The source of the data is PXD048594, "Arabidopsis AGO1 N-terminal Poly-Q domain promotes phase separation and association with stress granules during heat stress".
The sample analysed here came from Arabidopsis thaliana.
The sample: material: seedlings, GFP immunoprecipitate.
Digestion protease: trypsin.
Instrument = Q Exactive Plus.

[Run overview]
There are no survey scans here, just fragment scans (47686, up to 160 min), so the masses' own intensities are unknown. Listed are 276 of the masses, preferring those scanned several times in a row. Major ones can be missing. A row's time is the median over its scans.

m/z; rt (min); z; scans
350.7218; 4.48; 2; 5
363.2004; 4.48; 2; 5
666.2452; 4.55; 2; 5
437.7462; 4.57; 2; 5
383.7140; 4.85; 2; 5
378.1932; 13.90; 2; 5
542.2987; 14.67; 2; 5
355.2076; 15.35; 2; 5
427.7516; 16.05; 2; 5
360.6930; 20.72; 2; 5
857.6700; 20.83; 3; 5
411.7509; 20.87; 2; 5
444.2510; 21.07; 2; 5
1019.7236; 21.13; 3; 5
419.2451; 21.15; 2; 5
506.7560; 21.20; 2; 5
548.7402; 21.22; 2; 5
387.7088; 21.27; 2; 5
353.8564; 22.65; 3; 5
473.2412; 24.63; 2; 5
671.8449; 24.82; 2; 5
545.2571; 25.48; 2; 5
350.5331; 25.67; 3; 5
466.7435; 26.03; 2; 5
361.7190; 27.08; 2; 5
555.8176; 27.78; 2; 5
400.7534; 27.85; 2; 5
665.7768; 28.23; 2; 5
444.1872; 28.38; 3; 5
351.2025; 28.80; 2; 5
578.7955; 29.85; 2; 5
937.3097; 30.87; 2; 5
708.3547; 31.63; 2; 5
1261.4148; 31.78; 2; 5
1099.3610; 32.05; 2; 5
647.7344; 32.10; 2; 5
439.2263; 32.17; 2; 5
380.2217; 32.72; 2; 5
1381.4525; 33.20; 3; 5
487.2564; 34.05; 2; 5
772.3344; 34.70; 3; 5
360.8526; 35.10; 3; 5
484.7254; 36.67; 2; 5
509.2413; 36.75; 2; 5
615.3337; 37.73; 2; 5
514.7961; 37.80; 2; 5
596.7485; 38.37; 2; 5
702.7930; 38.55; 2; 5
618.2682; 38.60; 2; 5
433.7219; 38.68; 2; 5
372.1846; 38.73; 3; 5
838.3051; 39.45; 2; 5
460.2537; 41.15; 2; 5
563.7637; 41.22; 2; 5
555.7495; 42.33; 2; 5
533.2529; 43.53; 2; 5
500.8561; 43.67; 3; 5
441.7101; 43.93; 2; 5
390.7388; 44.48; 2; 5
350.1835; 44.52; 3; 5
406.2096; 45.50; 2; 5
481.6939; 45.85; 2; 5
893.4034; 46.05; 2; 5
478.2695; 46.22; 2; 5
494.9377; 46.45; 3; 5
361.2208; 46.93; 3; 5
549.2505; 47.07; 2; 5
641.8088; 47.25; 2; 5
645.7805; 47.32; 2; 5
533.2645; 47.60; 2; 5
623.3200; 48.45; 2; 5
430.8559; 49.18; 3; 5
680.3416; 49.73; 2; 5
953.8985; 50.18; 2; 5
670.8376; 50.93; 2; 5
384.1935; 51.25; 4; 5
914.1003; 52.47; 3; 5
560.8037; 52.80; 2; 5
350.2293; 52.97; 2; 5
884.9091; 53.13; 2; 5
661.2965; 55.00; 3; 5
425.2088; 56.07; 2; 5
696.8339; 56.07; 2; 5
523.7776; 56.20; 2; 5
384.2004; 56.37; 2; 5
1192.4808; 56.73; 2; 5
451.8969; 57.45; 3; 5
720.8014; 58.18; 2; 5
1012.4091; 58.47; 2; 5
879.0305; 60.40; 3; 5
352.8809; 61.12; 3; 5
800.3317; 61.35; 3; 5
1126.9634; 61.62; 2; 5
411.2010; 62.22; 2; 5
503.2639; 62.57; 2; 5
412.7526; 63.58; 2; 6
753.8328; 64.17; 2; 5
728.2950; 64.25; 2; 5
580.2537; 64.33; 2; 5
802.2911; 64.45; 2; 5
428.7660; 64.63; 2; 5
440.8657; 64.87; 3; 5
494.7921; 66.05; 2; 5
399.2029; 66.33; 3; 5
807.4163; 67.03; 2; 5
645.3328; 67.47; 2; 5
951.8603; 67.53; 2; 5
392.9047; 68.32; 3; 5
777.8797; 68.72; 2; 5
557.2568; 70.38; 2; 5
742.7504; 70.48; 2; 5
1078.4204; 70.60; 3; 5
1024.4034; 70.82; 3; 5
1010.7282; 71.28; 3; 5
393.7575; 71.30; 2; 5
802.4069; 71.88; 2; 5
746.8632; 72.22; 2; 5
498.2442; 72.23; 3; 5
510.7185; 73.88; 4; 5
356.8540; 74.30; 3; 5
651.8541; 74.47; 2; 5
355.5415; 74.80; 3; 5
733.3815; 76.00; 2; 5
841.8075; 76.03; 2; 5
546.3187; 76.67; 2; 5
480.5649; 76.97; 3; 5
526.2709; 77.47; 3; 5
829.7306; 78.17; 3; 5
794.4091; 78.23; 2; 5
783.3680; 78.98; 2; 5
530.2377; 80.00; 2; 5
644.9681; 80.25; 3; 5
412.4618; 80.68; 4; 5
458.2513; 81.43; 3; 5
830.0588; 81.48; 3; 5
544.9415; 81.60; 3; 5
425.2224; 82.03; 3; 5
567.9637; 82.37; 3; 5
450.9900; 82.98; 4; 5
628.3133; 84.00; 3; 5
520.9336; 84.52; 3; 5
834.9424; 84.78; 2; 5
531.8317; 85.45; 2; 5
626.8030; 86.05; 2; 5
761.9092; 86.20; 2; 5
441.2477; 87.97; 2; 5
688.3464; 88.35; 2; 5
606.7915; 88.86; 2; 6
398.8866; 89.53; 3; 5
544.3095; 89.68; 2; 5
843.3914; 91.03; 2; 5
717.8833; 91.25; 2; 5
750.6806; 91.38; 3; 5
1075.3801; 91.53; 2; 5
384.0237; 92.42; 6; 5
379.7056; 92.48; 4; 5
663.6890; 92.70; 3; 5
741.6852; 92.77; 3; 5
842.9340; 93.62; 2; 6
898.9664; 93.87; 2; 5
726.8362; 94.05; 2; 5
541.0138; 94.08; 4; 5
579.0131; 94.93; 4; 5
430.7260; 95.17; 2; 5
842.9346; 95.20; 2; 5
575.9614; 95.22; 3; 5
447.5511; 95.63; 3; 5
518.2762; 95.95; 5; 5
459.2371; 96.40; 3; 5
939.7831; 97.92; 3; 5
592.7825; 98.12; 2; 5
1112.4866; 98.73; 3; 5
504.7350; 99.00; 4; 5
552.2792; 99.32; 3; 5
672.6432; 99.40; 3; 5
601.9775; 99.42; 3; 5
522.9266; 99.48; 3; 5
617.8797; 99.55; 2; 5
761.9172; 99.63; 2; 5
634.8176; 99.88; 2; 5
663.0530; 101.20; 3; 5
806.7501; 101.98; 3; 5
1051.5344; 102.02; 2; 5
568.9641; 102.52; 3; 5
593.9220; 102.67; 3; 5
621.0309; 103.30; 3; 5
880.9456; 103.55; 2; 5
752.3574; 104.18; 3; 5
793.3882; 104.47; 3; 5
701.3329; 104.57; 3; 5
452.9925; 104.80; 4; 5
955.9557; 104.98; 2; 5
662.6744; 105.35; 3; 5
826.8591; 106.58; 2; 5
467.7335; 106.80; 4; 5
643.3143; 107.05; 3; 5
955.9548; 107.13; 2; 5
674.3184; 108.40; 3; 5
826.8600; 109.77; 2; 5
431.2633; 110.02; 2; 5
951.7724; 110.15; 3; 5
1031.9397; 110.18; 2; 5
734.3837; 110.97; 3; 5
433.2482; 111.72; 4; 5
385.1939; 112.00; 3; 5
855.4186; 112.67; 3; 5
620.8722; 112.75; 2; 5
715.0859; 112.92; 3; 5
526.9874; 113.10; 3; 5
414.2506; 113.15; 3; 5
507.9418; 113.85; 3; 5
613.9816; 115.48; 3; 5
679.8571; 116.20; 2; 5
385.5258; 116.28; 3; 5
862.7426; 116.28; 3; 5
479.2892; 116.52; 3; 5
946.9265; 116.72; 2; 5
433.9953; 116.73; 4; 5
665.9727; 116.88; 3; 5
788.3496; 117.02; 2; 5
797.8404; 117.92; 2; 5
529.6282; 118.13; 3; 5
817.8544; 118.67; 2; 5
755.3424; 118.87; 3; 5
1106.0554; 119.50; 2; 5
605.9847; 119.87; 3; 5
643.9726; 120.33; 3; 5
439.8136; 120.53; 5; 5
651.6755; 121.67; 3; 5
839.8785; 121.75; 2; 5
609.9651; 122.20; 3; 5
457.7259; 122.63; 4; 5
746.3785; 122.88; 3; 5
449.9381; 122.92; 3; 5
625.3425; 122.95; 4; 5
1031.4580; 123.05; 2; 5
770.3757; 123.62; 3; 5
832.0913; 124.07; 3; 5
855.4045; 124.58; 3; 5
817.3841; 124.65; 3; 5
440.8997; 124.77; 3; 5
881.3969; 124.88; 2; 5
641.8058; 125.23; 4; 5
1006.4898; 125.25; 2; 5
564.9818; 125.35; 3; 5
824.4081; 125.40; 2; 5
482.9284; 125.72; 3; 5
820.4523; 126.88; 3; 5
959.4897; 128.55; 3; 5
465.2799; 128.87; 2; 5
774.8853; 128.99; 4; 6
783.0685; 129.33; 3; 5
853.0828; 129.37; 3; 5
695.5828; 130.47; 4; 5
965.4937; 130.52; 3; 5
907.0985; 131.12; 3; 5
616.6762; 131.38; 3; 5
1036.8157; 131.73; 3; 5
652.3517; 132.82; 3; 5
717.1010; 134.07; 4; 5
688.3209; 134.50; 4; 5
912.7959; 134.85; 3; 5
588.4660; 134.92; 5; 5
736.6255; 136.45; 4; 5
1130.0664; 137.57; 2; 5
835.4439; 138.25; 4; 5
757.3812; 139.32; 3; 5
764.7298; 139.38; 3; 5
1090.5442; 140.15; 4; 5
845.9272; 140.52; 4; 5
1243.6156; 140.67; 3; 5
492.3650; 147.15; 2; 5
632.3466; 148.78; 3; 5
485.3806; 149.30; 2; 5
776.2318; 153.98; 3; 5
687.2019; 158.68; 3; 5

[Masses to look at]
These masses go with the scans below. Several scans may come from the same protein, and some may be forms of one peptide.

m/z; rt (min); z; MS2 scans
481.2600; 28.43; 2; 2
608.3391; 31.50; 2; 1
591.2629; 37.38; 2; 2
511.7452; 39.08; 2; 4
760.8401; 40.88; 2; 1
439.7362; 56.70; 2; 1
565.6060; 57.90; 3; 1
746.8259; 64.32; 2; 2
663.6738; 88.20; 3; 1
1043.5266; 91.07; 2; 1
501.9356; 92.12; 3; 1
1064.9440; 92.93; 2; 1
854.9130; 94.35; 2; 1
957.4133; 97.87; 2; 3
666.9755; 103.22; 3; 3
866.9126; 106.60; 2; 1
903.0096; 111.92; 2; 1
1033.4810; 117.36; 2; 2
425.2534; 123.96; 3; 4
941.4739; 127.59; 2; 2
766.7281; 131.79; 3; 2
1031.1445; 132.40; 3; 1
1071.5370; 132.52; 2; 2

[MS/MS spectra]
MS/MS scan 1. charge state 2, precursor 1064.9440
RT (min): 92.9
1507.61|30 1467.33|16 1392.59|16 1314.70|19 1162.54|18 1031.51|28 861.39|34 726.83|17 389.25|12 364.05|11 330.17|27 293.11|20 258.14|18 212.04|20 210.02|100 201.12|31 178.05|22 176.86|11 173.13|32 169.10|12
Proposed peptide: SIEYEDDDMAVDDQDIQK
Posterior probability: 90%
Next best: none found
Peak identities: 173.13 is a2, 201.12 is b2, 258.14 is y2-NH3, 293.11 is internal-EY, 330.17 is b3, 861.39 is y7, 1031.51 is y9, 1162.54 is y10, 1392.59 is y12, 1507.61 is y13

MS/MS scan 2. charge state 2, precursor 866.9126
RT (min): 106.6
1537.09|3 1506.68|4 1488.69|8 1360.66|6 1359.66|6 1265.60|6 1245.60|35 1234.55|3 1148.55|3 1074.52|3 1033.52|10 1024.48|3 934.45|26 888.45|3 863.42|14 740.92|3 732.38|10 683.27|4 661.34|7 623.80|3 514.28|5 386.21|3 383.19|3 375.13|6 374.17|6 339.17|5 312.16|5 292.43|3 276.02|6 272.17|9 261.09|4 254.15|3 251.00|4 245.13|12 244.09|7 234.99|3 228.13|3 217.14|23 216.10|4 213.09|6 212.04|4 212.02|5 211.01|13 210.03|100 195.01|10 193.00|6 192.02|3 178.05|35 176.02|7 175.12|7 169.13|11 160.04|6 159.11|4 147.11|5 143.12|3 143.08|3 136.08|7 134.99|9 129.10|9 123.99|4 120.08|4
Proposed peptide: IMENPDVAMAFQNPR
Posterior probability: 99%
Next best: none found
Peak identities: 120.08 is Imm-F, 175.12 is y1, 217.14 is a2, 245.13 is b2, 272.17 is y2, 312.16 is internal-PDV, 374.17 is b3, 375.13 is internal-MEN, 383.19 is internal-PDVA, 386.21 is y3, 514.28 is y4, 661.34 is y5, 683.27 is b6-NH3, 732.38 is y6, 863.42 is y7, 934.45 is y8, 1033.52 is y9, 1148.55 is y10, 1245.60 is y11, 1359.66 is y12, 1360.66 is y12 isotope, 1488.69 is y13

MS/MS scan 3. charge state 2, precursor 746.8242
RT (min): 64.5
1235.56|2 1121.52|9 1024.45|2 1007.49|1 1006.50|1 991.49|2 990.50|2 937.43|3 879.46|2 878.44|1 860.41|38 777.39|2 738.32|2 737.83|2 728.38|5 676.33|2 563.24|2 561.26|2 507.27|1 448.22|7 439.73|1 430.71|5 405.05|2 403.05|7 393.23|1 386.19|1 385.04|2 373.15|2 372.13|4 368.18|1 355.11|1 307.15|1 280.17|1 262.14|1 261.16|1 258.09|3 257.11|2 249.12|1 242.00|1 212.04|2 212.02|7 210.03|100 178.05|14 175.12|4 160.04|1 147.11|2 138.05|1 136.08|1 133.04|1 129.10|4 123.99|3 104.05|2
Proposed peptide: C[+57.0215]PNPSC[+57.0215]GNVNFAR
Posterior probability: 90%
Next best: none found
Peak identities: 133.04 is a1, 175.12 is y1, 258.09 is b2, 355.11 is b3-NH3, 372.13 is b3, 393.23 is y3, 507.27 is y4, 561.26 is y10++, 737.83 is prec-H2O++, 738.32 is prec-NH3++, 777.39 is y7, 937.43 is y8, 1024.45 is y9, 1121.52 is y10, 1235.56 is y11

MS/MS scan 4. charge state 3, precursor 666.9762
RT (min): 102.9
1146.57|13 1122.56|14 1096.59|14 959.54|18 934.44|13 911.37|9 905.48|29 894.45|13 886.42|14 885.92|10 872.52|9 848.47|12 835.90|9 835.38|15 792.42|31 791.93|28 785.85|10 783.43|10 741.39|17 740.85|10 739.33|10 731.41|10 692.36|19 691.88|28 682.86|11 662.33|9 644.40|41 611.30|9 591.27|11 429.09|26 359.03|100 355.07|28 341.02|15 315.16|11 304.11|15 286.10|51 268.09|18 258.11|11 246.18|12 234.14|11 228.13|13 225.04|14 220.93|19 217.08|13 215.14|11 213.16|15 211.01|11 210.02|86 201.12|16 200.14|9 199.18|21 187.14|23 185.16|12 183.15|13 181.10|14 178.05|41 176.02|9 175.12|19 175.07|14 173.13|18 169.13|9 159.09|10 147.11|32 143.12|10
Proposed peptide: MPTVDDGHGWC[+57.0215]AQALNVK
Posterior probability: 90%
Next best: none found
Peak identities: 147.11 is y1, 159.09 is Imm-W, 246.18 is y2, 785.85 is y14++, 835.38 is y15++, 885.92 is y16++, 934.44 is y17++, 1146.57 is y10

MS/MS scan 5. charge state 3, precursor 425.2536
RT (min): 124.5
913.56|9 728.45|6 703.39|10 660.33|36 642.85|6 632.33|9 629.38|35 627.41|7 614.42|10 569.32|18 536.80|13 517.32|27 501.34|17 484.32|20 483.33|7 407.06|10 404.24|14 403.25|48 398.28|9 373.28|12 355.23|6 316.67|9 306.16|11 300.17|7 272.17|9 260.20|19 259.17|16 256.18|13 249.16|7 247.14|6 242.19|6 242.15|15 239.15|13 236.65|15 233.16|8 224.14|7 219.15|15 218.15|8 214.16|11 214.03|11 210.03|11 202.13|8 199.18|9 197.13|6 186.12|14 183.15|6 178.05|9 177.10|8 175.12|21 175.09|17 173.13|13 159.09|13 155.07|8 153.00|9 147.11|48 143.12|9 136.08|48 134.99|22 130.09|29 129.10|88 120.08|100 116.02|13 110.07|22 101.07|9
Proposed peptide: VRFPC[+57.0215]IQIIK
Posterior probability: 99%
Next best: none found
Peak identities: 101.07 is Imm-Q, 120.08 is b2-NH3++, 129.10 is y1-H2O, 130.09 is y1-NH3, 147.11 is y1, 202.13 is b3++, 239.15 is b2-NH3, 242.19 is y2-H2O, 256.18 is b2, 260.20 is y2, 355.23 is internal-IQI, 373.28 is y3, 403.25 is b3, 483.33 is y4-H2O, 484.32 is y4-NH3, 501.34 is y4, 614.42 is y5, 632.33 is a5, 660.33 is b5

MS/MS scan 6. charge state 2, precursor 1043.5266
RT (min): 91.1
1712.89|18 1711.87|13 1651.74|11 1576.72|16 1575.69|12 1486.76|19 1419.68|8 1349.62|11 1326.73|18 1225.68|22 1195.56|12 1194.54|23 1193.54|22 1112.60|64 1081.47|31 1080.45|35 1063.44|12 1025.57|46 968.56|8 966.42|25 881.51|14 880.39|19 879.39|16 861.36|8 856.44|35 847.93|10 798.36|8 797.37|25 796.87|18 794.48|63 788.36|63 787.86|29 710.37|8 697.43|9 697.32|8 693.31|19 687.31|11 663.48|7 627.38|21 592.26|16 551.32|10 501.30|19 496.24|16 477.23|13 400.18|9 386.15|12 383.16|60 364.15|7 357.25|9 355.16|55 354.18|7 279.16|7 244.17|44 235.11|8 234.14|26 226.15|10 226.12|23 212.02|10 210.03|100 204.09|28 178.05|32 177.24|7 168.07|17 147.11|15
Proposed peptide: LSSSPQC[+57.0215]TLSGSSPPVGSLPK
Posterior probability: 99%
Next best: none found
Peak identities: 147.11 is y1, 226.15 is y2-H2O, 244.17 is y2, 357.25 is y3, 386.15 is internal-PQC[+57.0215], 400.18 is internal-SSPQ, 501.30 is y5, 551.32 is internal-PPVGSL, 687.31 is internal-PQC[+57.0215]TLS, 697.43 is y7, 794.48 is y8, 847.93 is y17-NH3++, 856.44 is y17++, 881.51 is y9, 1025.57 is y11, 1112.60 is y12, 1225.68 is y13, 1326.73 is y14, 1486.76 is y15, 1711.87 is y17

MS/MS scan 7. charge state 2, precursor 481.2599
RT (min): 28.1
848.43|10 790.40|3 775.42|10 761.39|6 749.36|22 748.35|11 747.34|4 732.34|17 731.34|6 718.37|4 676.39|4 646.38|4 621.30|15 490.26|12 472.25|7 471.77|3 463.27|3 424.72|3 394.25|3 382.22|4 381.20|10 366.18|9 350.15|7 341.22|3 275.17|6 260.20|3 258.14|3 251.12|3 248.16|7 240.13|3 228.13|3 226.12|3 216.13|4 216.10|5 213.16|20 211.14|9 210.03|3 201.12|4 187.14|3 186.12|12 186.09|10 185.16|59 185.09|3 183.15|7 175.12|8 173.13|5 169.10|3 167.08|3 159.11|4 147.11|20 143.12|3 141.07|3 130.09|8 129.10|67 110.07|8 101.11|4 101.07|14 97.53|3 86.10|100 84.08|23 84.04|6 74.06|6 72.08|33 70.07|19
Proposed peptide: IVQMSQQK
Posterior probability: 99%
Next best: none found
Peak identities: 72.08 is Imm-V, 84.04 is Imm-Q-NH3, 84.08 is Imm-K-NH3, 86.10 is Imm-L/I, 101.07 is Imm-Q, 101.11 is Imm-K, 129.10 is y1-H2O, 130.09 is y1-NH3, 147.11 is y1, 185.16 is a2, 213.16 is b2, 216.10 is internal-SQ, 228.13 is internal-VQ, 258.14 is y2-NH3, 275.17 is y2, 341.22 is b3, 366.18 is y6-H2O++, 424.72 is y7++, 472.25 is b4, 490.26 is y4, 621.30 is y5, 731.34 is y6-H2O, 732.34 is y6-NH3, 749.36 is y6, 848.43 is y7

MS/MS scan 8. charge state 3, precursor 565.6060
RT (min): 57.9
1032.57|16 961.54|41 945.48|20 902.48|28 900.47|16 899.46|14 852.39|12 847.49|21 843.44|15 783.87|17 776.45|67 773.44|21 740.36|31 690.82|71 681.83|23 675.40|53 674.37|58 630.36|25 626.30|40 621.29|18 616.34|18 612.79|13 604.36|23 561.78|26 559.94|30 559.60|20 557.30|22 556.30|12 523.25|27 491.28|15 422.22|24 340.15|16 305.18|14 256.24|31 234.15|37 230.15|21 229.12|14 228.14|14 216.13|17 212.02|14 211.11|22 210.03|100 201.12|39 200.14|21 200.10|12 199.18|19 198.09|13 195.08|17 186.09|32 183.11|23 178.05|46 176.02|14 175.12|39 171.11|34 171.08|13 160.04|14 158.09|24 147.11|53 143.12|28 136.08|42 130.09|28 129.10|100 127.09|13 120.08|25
Proposed peptide: QSVEEERGSAVSMASK
Posterior probability: 99%
Next best: none found
Peak identities: 129.10 is y1-H2O, 130.09 is y1-NH3, 147.11 is y1, 198.09 is b2-H2O, 216.13 is y2-H2O, 234.15 is y2, 305.18 is y3, 523.25 is y5, 559.60 is prec-H2O+++, 559.94 is prec-NH3+++, 561.78 is y11++, 621.29 is b12-H2O++, 626.30 is y12++, 681.83 is y13-H2O++, 690.82 is y13++, 740.36 is y14++, 783.87 is y15++

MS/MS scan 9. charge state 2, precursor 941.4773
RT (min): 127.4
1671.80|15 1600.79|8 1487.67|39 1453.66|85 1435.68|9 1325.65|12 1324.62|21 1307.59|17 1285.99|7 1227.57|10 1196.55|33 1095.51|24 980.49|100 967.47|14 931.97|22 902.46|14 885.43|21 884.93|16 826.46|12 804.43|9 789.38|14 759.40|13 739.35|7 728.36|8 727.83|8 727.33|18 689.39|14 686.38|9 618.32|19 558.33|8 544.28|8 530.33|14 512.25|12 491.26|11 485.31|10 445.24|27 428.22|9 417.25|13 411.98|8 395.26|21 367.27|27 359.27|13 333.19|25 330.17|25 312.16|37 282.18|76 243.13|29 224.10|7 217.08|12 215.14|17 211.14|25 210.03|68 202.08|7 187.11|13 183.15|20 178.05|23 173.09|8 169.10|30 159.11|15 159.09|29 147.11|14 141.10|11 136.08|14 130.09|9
Proposed peptide: IPALYQTDPSGTFSAWK
Posterior probability: 99%
Next best: none found
Peak identities: 130.09 is y1-NH3, 136.08 is Imm-Y, 141.10 is internal-PA-CO, 147.11 is y1, 159.09 is Imm-W, 169.10 is internal-PA, 183.15 is a2, 211.14 is b2, 217.08 is internal-TD, 282.18 is b3, 333.19 is y2, 367.27 is a4, 395.26 is b4, 445.24 is internal-PALY, 491.26 is y4, 530.33 is a5, 558.33 is b5, 686.38 is b6, 884.93 is y16++, 885.43 is b8-NH3, 902.46 is b8, 980.49 is y9, 1095.51 is y10, 1196.55 is y11, 1227.57 is b12-NH3, 1307.59 is y12-NH3, 1324.62 is y12, 1487.67 is y13, 1600.79 is y14, 1671.80 is y15

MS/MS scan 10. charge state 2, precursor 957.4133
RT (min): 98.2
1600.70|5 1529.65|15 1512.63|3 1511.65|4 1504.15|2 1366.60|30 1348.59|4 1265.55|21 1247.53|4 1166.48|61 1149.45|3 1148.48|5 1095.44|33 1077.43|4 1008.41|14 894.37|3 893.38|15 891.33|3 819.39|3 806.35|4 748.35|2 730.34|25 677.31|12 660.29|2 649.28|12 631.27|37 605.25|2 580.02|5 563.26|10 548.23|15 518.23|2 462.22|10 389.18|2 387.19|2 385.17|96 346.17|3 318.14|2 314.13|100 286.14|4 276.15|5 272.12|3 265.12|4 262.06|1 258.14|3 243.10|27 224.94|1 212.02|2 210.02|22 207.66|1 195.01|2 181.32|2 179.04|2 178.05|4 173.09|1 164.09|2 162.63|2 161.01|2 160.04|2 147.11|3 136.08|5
Proposed peptide: [+42.0106]-AEAAYTVASDSENTGEEK
Posterior probability: 99%
Next best: none found
Peak identities: 136.08 is Imm-Y, 147.11 is y1, 243.10 is b2, 258.14 is y2-H2O, 265.12 is internal-YT, 272.12 is internal-EAA, 276.15 is y2, 286.14 is a3, 314.13 is b3, 385.17 is b4, 387.19 is y3-H2O, 462.22 is y4, 548.23 is b5, 563.26 is y5, 631.27 is b6-H2O, 649.28 is b6, 660.29 is y6-NH3, 677.31 is y6, 730.34 is b7-H2O, 748.35 is b7, 806.35 is y7, 819.39 is b8, 893.38 is y8, 1008.41 is y9, 1077.43 is y10-H2O, 1095.44 is y10, 1149.45 is y11-NH3, 1166.48 is y11, 1247.53 is y12-H2O, 1265.55 is y12, 1348.59 is y13-H2O, 1366.60 is y13, 1511.65 is y14-H2O, 1512.63 is y14-NH3, 1529.65 is y14, 1600.70 is y15

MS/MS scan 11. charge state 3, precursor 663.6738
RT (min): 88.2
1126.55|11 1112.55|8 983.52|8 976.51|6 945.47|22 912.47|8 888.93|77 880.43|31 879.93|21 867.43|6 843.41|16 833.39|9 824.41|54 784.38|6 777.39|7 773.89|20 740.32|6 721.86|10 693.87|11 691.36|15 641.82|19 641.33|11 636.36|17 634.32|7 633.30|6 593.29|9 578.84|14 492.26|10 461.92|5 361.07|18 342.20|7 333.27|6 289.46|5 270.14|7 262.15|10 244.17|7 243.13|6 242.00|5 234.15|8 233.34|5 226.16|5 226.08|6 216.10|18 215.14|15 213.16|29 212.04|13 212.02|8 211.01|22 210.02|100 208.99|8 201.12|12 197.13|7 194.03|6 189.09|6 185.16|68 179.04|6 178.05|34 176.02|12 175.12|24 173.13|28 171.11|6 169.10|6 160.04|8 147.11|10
Proposed peptide: VLETC[+57.0215]DDQQRELILTR
Posterior probability: 99%
Next best: none found
Peak identities: 175.12 is y1, 185.16 is a2, 213.16 is b2, 342.20 is b3, 578.84 is y9++, 636.36 is y10++, 693.87 is y11++, 773.89 is y12++, 824.41 is y13++, 879.93 is y14-H2O++, 880.43 is y14-NH3++, 888.93 is y14++, 945.47 is y15++

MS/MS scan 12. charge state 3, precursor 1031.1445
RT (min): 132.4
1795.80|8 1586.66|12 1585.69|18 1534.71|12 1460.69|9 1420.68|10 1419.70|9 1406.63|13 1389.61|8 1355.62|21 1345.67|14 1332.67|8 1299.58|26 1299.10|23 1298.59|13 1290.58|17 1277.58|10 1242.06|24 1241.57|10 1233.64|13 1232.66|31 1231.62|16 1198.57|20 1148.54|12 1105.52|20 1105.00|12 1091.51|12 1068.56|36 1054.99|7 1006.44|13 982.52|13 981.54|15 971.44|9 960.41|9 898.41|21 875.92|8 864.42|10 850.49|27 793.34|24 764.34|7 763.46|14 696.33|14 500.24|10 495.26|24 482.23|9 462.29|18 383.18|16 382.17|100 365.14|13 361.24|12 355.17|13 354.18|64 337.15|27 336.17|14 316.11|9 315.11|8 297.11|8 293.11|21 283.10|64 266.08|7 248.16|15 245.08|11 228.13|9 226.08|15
Proposed peptide: FAPGC[+57.0215]YTLAVSEPLPEEMQHLC[+57.0215]QEER
Posterior probability: 60%
Next best: none found
Peak identities: 793.34 is y12++, 898.41 is y14++, 971.44 is y7, 1006.44 is y16++, 1091.51 is y18++, 1198.57 is y20++, 1585.69 is y12, 1795.80 is y14

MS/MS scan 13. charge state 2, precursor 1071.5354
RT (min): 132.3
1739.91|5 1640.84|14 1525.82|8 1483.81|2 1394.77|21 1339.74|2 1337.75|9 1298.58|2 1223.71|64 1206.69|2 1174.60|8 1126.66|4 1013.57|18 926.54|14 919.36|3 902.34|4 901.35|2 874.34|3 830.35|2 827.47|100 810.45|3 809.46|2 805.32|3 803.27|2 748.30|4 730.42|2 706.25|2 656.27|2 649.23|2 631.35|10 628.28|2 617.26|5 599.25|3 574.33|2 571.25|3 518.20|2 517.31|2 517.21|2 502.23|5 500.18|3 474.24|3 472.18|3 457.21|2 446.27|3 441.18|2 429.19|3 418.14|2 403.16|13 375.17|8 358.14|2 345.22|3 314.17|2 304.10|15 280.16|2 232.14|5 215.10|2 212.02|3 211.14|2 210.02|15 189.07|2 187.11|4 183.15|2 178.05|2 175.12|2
Proposed peptide: GMDVVDMGNPLSVPVGGATLGR
Posterior probability: 99%
Next best: none found
Peak identities: 175.12 is y1, 183.15 is internal-PL-CO, 187.11 is internal-SV, 189.07 is b2, 211.14 is internal-PL, 215.10 is internal-DV, 232.14 is y2, 304.10 is b3, 314.17 is internal-DVV, 345.22 is y3, 375.17 is a4, 403.16 is b4, 418.14 is internal-DMGN, 429.19 is internal-DVVD, 446.27 is y4, 474.24 is a5, 502.23 is b5, 517.31 is y5, 574.33 is y6, 599.25 is b6-H2O, 617.26 is b6, 631.35 is y7, 730.42 is y8, 748.30 is b7, 805.32 is b8, 809.46 is y9-H2O, 810.45 is y9-NH3, 827.47 is y9, 901.35 is b9-H2O, 902.34 is b9-NH3, 919.36 is b9, 926.54 is y10, 1013.57 is y11, 1126.66 is y12, 1206.69 is y13-NH3, 1223.71 is y13, 1298.58 is b13-NH3, 1337.75 is y14, 1394.77 is y15, 1525.82 is y16, 1640.84 is y17, 1739.91 is y18

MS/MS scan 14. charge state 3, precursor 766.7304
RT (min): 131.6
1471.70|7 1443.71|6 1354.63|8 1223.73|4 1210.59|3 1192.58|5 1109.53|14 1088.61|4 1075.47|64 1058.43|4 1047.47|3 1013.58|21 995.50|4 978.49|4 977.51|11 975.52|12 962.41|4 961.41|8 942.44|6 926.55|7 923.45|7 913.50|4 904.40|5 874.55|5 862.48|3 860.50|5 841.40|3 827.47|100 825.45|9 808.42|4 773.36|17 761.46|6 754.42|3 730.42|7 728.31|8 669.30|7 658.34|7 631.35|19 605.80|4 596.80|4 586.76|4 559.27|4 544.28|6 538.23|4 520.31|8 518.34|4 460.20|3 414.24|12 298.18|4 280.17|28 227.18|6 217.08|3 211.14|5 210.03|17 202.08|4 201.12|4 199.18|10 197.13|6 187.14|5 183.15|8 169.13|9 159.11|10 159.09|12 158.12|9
Compared with scan 13, this peptide measures about 156.11 Da heavier. Recurring here: scan 13's y7, y8, y9, y10 and y11. Moved by the same mass: scan 13's b4 to 559.27 (b5 here), b5 to 658.34 (b6 here), b6 to 773.36 (b7 here), b7 to 904.40 (b8 here), b8 to 961.41 (b9 here).
Proposed peptide: RGMDVVDMGNPLSVPVGGATLGR
Posterior probability: 99%
Next best: none found
Peak identities: 169.13 is internal-VP-CO, 183.15 is internal-PL-CO, 197.13 is internal-VP, 201.12 is internal-LS, 211.14 is internal-PL, 280.17 is internal-PLS-H2O, 298.18 is internal-PLS, 414.24 is y9++, 460.20 is b4, 538.23 is b10++, 559.27 is b5, 586.76 is b11++, 631.35 is y7, 658.34 is b6, 730.42 is y8, 773.36 is b7, 827.47 is y9, 904.40 is b8, 926.55 is y10, 961.41 is b9, 977.51 is y20++, 1013.58 is y11, 1047.47 is a10, 1058.43 is b10-NH3, 1075.47 is b10, 1354.63 is b13-H2O, 1443.71 is a14, 1471.70 is b14

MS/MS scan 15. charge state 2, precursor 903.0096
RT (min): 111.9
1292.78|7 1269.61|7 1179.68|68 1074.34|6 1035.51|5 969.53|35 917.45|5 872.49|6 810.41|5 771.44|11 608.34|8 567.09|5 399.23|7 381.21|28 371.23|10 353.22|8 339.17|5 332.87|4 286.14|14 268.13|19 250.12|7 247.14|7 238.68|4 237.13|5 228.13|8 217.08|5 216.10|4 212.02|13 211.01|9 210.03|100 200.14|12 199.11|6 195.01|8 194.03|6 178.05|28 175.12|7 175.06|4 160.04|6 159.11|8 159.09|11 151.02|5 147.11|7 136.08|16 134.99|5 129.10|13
Proposed peptide: NIPTSIPIPTPAVTGQAK
Posterior probability: 90%
Next best: none found
Peak identities: 129.10 is y1-H2O, 147.11 is y1, 200.14 is a2, 228.13 is b2, 268.13 is internal-PTS-H2O, 286.14 is internal-PTS, 399.23 is internal-IPTS, 608.34 is b6-H2O, 771.44 is y8, 872.49 is y9, 969.53 is y10, 1179.68 is y12, 1292.78 is y13

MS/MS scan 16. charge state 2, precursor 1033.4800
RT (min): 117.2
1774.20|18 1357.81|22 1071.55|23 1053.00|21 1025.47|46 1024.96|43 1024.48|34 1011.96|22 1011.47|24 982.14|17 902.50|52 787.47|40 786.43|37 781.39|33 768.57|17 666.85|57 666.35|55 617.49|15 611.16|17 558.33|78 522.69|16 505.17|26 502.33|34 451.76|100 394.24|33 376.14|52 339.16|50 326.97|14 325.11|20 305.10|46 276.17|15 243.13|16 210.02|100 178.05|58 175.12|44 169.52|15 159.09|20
Proposed peptide: [+42.0106]-MMAETEGSVADDRELITR
Posterior probability: 99%
Next best: none found
Peak identities: 175.12 is y1, 276.17 is y2, 305.10 is b2, 376.14 is b3, 502.33 is y4, 505.17 is b4, 666.35 is y12++, 666.85 is y12++ isotope, 781.39 is y14++, 787.47 is y6, 902.50 is y7, 1024.48 is prec-H2O++, 1024.96 is prec-NH3++, 1071.55 is y9-NH3

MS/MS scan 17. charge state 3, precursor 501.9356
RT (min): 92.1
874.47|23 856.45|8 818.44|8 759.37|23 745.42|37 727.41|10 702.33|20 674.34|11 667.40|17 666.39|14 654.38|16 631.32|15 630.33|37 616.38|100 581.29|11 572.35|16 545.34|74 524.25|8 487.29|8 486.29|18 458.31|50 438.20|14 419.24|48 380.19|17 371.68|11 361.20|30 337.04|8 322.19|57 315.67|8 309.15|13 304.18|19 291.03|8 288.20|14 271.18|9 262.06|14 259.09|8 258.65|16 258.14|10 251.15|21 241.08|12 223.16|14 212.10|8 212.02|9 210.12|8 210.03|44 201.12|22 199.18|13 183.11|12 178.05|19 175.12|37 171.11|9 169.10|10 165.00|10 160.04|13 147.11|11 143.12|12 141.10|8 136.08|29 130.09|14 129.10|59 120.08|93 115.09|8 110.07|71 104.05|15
Proposed peptide: HIAPPNEEASGLLR
Posterior probability: 99%
Next best: none found
Peak identities: 110.07 is Imm-H, 141.10 is internal-AP-CO, 143.12 is internal-GL-CO, 169.10 is internal-AP, 171.11 is internal-GL, 175.12 is y1, 210.12 is b4++, 212.10 is internal-PN, 223.16 is a2, 241.08 is internal-EE-H2O, 251.15 is b2, 258.14 is internal-SGL, 258.65 is b5++, 259.09 is internal-EE, 271.18 is y2-NH3, 288.20 is y2, 304.18 is b3-H2O, 309.15 is internal-PPN, 315.67 is b6++, 322.19 is b3, 371.68 is b7-NH3++, 380.19 is b7++, 419.24 is b4, 438.20 is internal-PPNE, 458.31 is y4, 545.34 is y5, 616.38 is y6, 630.33 is b6, 727.41 is y7-H2O, 745.42 is y7, 759.37 is b7, 856.45 is y8-H2O, 874.47 is y8

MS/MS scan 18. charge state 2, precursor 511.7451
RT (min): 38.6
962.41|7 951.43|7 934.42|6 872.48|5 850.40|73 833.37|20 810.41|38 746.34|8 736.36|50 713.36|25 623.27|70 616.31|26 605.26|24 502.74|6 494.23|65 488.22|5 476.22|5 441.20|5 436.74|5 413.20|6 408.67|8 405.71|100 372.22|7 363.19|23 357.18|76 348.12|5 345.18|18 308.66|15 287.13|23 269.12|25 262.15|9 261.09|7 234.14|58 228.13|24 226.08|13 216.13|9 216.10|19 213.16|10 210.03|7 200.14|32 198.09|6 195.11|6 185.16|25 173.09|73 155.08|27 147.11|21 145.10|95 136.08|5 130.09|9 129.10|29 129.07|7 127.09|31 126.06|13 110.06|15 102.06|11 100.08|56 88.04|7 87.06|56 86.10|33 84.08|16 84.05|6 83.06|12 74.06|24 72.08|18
Proposed peptide: ATNLEMESK
Posterior probability: 99%
Next best: none found
Peak identities: 74.06 is Imm-T, 84.05 is Imm-E-H2O, 84.08 is Imm-K-NH3, 86.10 is Imm-L/I, 87.06 is Imm-N, 102.06 is Imm-E, 129.10 is y1-H2O, 130.09 is y1-NH3, 145.10 is a2, 147.11 is y1, 155.08 is b2-H2O, 173.09 is b2, 198.09 is internal-TN-H2O, 200.14 is internal-NL-CO, 216.10 is internal-TN, 216.13 is y2-H2O, 228.13 is internal-NL, 234.14 is y2, 261.09 is internal-EM, 269.12 is b3-H2O, 287.13 is b3, 345.18 is y3-H2O, 348.12 is internal-MES, 363.19 is y3, 476.22 is y4-H2O, 488.22 is internal-NLEM, 494.23 is y4, 502.74 is prec-H2O++, 605.26 is y5-H2O, 623.27 is y5, 736.36 is y6, 833.37 is y7-NH3, 850.40 is y7, 934.42 is y8-NH3

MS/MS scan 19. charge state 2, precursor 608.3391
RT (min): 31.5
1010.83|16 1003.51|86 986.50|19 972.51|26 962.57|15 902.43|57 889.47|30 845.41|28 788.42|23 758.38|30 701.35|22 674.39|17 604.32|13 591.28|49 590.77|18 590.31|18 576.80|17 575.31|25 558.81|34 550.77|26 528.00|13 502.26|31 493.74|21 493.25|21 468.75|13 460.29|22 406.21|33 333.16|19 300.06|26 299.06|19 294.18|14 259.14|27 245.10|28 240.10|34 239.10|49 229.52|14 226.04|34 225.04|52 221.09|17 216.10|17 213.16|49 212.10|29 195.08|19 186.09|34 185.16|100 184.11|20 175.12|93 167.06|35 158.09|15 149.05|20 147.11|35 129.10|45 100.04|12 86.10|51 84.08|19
Proposed peptide: VLNTNVDGKQK
Posterior probability: 99%
Next best: none found
Peak identities: 84.08 is Imm-K-NH3, 86.10 is Imm-L/I, 129.10 is y1-H2O, 147.11 is y1, 185.16 is a2, 213.16 is b2, 460.29 is y4, 493.25 is y9-H2O++, 493.74 is y9-NH3++, 502.26 is y9++, 558.81 is y10++, 575.31 is y5, 674.39 is y6, 788.42 is y7, 889.47 is y8, 986.50 is y9-NH3, 1003.51 is y9
Likely also present: NPTGSGPQSVDR (2+), giving 175.12 is y1, 212.10 is b2, 701.35 is y6, 758.38 is y7, 845.41 is y8, 902.43 is y9

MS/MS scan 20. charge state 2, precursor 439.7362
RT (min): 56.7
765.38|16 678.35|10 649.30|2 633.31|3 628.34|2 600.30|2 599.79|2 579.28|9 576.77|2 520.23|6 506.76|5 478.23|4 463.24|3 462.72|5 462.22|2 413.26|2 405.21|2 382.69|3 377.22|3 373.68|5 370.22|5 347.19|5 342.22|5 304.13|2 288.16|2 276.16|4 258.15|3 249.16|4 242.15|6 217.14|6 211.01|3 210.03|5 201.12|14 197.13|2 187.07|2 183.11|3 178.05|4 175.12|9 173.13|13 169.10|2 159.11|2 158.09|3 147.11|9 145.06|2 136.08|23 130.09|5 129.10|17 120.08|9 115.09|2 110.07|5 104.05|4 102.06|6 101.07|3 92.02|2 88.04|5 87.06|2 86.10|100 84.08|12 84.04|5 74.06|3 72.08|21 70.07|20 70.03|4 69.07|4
Proposed peptide: ISVTMAEK
Posterior probability: 99%
Next best: none found
Peak identities: 72.08 is Imm-V, 74.06 is Imm-T, 84.04 is Imm-E-H2O, 84.08 is Imm-K-NH3, 86.10 is Imm-L/I, 102.06 is Imm-E, 104.05 is Imm-M, 129.10 is y1-H2O, 130.09 is y1-NH3, 147.11 is y1, 173.13 is a2, 183.11 is b2-H2O, 201.12 is b2, 258.15 is y2-H2O, 276.16 is y2, 288.16 is internal-SVT, 304.13 is internal-TMA, 347.19 is y3, 478.23 is y4, 579.28 is y5, 678.35 is y6, 765.38 is y7

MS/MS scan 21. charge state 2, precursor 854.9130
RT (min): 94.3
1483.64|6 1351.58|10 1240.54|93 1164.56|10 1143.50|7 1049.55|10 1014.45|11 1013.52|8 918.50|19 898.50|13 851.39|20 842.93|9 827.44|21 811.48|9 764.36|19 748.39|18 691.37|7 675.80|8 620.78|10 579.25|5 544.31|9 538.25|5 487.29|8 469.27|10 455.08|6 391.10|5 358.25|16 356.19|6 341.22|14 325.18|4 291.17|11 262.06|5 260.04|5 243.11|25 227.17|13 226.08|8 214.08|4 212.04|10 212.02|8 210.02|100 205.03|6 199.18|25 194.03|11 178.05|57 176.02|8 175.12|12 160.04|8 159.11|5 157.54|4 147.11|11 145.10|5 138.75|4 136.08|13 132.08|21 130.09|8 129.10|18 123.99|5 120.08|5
Proposed peptide: LINQPEYSPEEFSR
Posterior probability: 99%
Next best: none found
Peak identities: 120.08 is Imm-F, 136.08 is Imm-Y, 175.12 is y1, 199.18 is a2, 227.17 is b2, 341.22 is b3, 356.19 is internal-INQ, 469.27 is b4, 620.78 is y10++, 675.80 is y11-H2O++, 764.36 is y6, 851.39 is y7, 1014.45 is y8, 1143.50 is y9, 1240.54 is y10, 1351.58 is y11-NH3

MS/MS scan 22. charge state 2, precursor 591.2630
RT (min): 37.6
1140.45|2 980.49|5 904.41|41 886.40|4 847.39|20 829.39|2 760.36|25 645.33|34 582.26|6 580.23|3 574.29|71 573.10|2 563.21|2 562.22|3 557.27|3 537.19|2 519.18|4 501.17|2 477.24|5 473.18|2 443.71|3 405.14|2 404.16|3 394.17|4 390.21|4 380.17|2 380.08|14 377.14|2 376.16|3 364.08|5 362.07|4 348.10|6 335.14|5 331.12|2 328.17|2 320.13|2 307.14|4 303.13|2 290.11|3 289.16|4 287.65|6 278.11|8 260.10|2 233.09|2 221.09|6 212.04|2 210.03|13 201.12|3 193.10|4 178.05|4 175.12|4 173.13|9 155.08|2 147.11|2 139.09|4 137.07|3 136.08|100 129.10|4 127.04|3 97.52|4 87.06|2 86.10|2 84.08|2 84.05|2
Proposed peptide: GGYGSDAPSTGGR
Posterior probability: 99%
Next best: none found
Peak identities: 87.06 is a2, 136.08 is Imm-Y, 175.12 is y1, 193.10 is internal-GY-CO, 221.09 is internal-GY, 260.10 is b3-H2O, 278.11 is b3, 287.65 is y6++, 289.16 is y3, 303.13 is internal-STGG, 307.14 is a4, 331.12 is internal-GSDA, 335.14 is b4, 390.21 is y4, 404.16 is b5-H2O, 443.71 is y10-H2O++, 477.24 is y5, 519.18 is b6-H2O, 537.19 is b6, 557.27 is y6-NH3, 574.29 is y6, 582.26 is prec-H2O++, 645.33 is y7, 760.36 is y8, 829.39 is y9-H2O, 847.39 is y9, 886.40 is y10-H2O, 904.41 is y10

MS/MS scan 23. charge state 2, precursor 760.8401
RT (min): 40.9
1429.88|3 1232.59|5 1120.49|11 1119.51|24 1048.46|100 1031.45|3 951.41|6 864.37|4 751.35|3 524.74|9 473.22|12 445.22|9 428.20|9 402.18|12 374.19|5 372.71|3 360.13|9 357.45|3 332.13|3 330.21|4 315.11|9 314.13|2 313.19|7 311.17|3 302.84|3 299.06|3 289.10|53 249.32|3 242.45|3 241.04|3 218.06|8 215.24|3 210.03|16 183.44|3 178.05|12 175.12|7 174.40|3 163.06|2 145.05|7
Proposed peptide: C[+57.0215]GALAPSGTSSGANDR
Posterior probability: 90%
Next best: none found
Peak identities: 175.12 is y1, 218.06 is b2, 289.10 is b3, 313.19 is internal-GALA, 374.19 is a4, 402.18 is b4, 445.22 is a5, 473.22 is b5, 524.74 is y11++, 864.37 is y9, 951.41 is y10, 1031.45 is y11-NH3, 1048.46 is y11, 1119.51 is y12, 1232.59 is y13

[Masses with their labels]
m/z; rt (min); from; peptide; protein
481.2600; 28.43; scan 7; IVQMSQQK; APUM1 (or a close relative)
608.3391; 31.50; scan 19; VLNTNVDGKQK; RPS18A
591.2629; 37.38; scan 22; GGYGSDAPSTGGR; TAF15B
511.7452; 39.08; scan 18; ATNLEMESK; atpB
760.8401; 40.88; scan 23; C[+57.0215]GALAPSGTSSGANDR; TAF15B
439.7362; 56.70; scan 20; ISVTMAEK; TAF15B
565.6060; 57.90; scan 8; QSVEEERGSAVSMASK; VLN4
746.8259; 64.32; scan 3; C[+57.0215]PNPSC[+57.0215]GNVNFAR; TAF15B
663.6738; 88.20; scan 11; VLETC[+57.0215]DDQQRELILTR; APUM1 (or a close relative)
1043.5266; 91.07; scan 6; LSSSPQC[+57.0215]TLSGSSPPVGSLPK; LARP1A
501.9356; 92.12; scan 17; HIAPPNEEASGLLR; HSP70-8
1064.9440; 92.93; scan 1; SIEYEDDDMAVDDQDIQK; LARP1A
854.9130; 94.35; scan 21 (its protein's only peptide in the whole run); LINQPEYSPEEFSR; At2g47020 (rests on one peptide)
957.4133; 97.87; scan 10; [+42.0106]-AEAAYTVASDSENTGEEK; HSP70-8
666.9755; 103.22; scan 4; MPTVDDGHGWC[+57.0215]AQALNVK; HSP70-8
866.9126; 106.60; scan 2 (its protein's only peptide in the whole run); IMENPDVAMAFQNPR; TIC40 (rests on one peptide)
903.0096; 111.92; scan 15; NIPTSIPIPTPAVTGQAK; LARP1A
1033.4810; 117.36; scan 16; [+42.0106]-MMAETEGSVADDRELITR; LARP1A
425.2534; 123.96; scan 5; VRFPC[+57.0215]IQIIK; RPL18AB (or a close relative)
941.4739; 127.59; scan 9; IPALYQTDPSGTFSAWK; PAD1
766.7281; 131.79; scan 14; RGMDVVDMGNPLSVPVGGATLGR; atpB
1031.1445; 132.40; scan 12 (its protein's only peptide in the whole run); FAPGC[+57.0215]YTLAVSEPLPEEMQHLC[+57.0215]QEER (uncertain); At5g63670, if the peptide is right (rests on one peptide)
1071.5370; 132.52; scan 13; GMDVVDMGNPLSVPVGGATLGR; atpB

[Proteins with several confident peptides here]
- Scans 1, 6, 15 and 16: 4 peptides of La-related protein 1A (LARP1A, Q940X9). These scans cover residues 1-18, 74-91, 465-482 and 632-652 of its 826 residues.
- Scans 3, 20, 22 and 23: 4 peptides of Transcription initiation factor TFIID subunit 15b (TAF15B, Q94KD0). These scans cover residues 90-102, 109-124, 226-238 and 364-371 of its 422 residues.
- Scans 4, 10 and 17: 3 peptides of Heat shock 70 kDa protein 8 (HSP70-8, Q9SKY8). These scans cover residues 2-19, 274-287 and 532-549 of its 563 residues.
- Scans 7 and 11: 2 peptides of Pumilio homolog 1 (APUM1, Q9ZW07). These scans cover residues 852-859 and 910-925 of its 968 residues. Each could also come from a close relative.
- Scans 13, 14 and 18: 3 peptides of ATP synthase subunit beta, chloroplastic (atpB, P19366). These scans cover residues 87-109 and 487-495 of its 498 residues.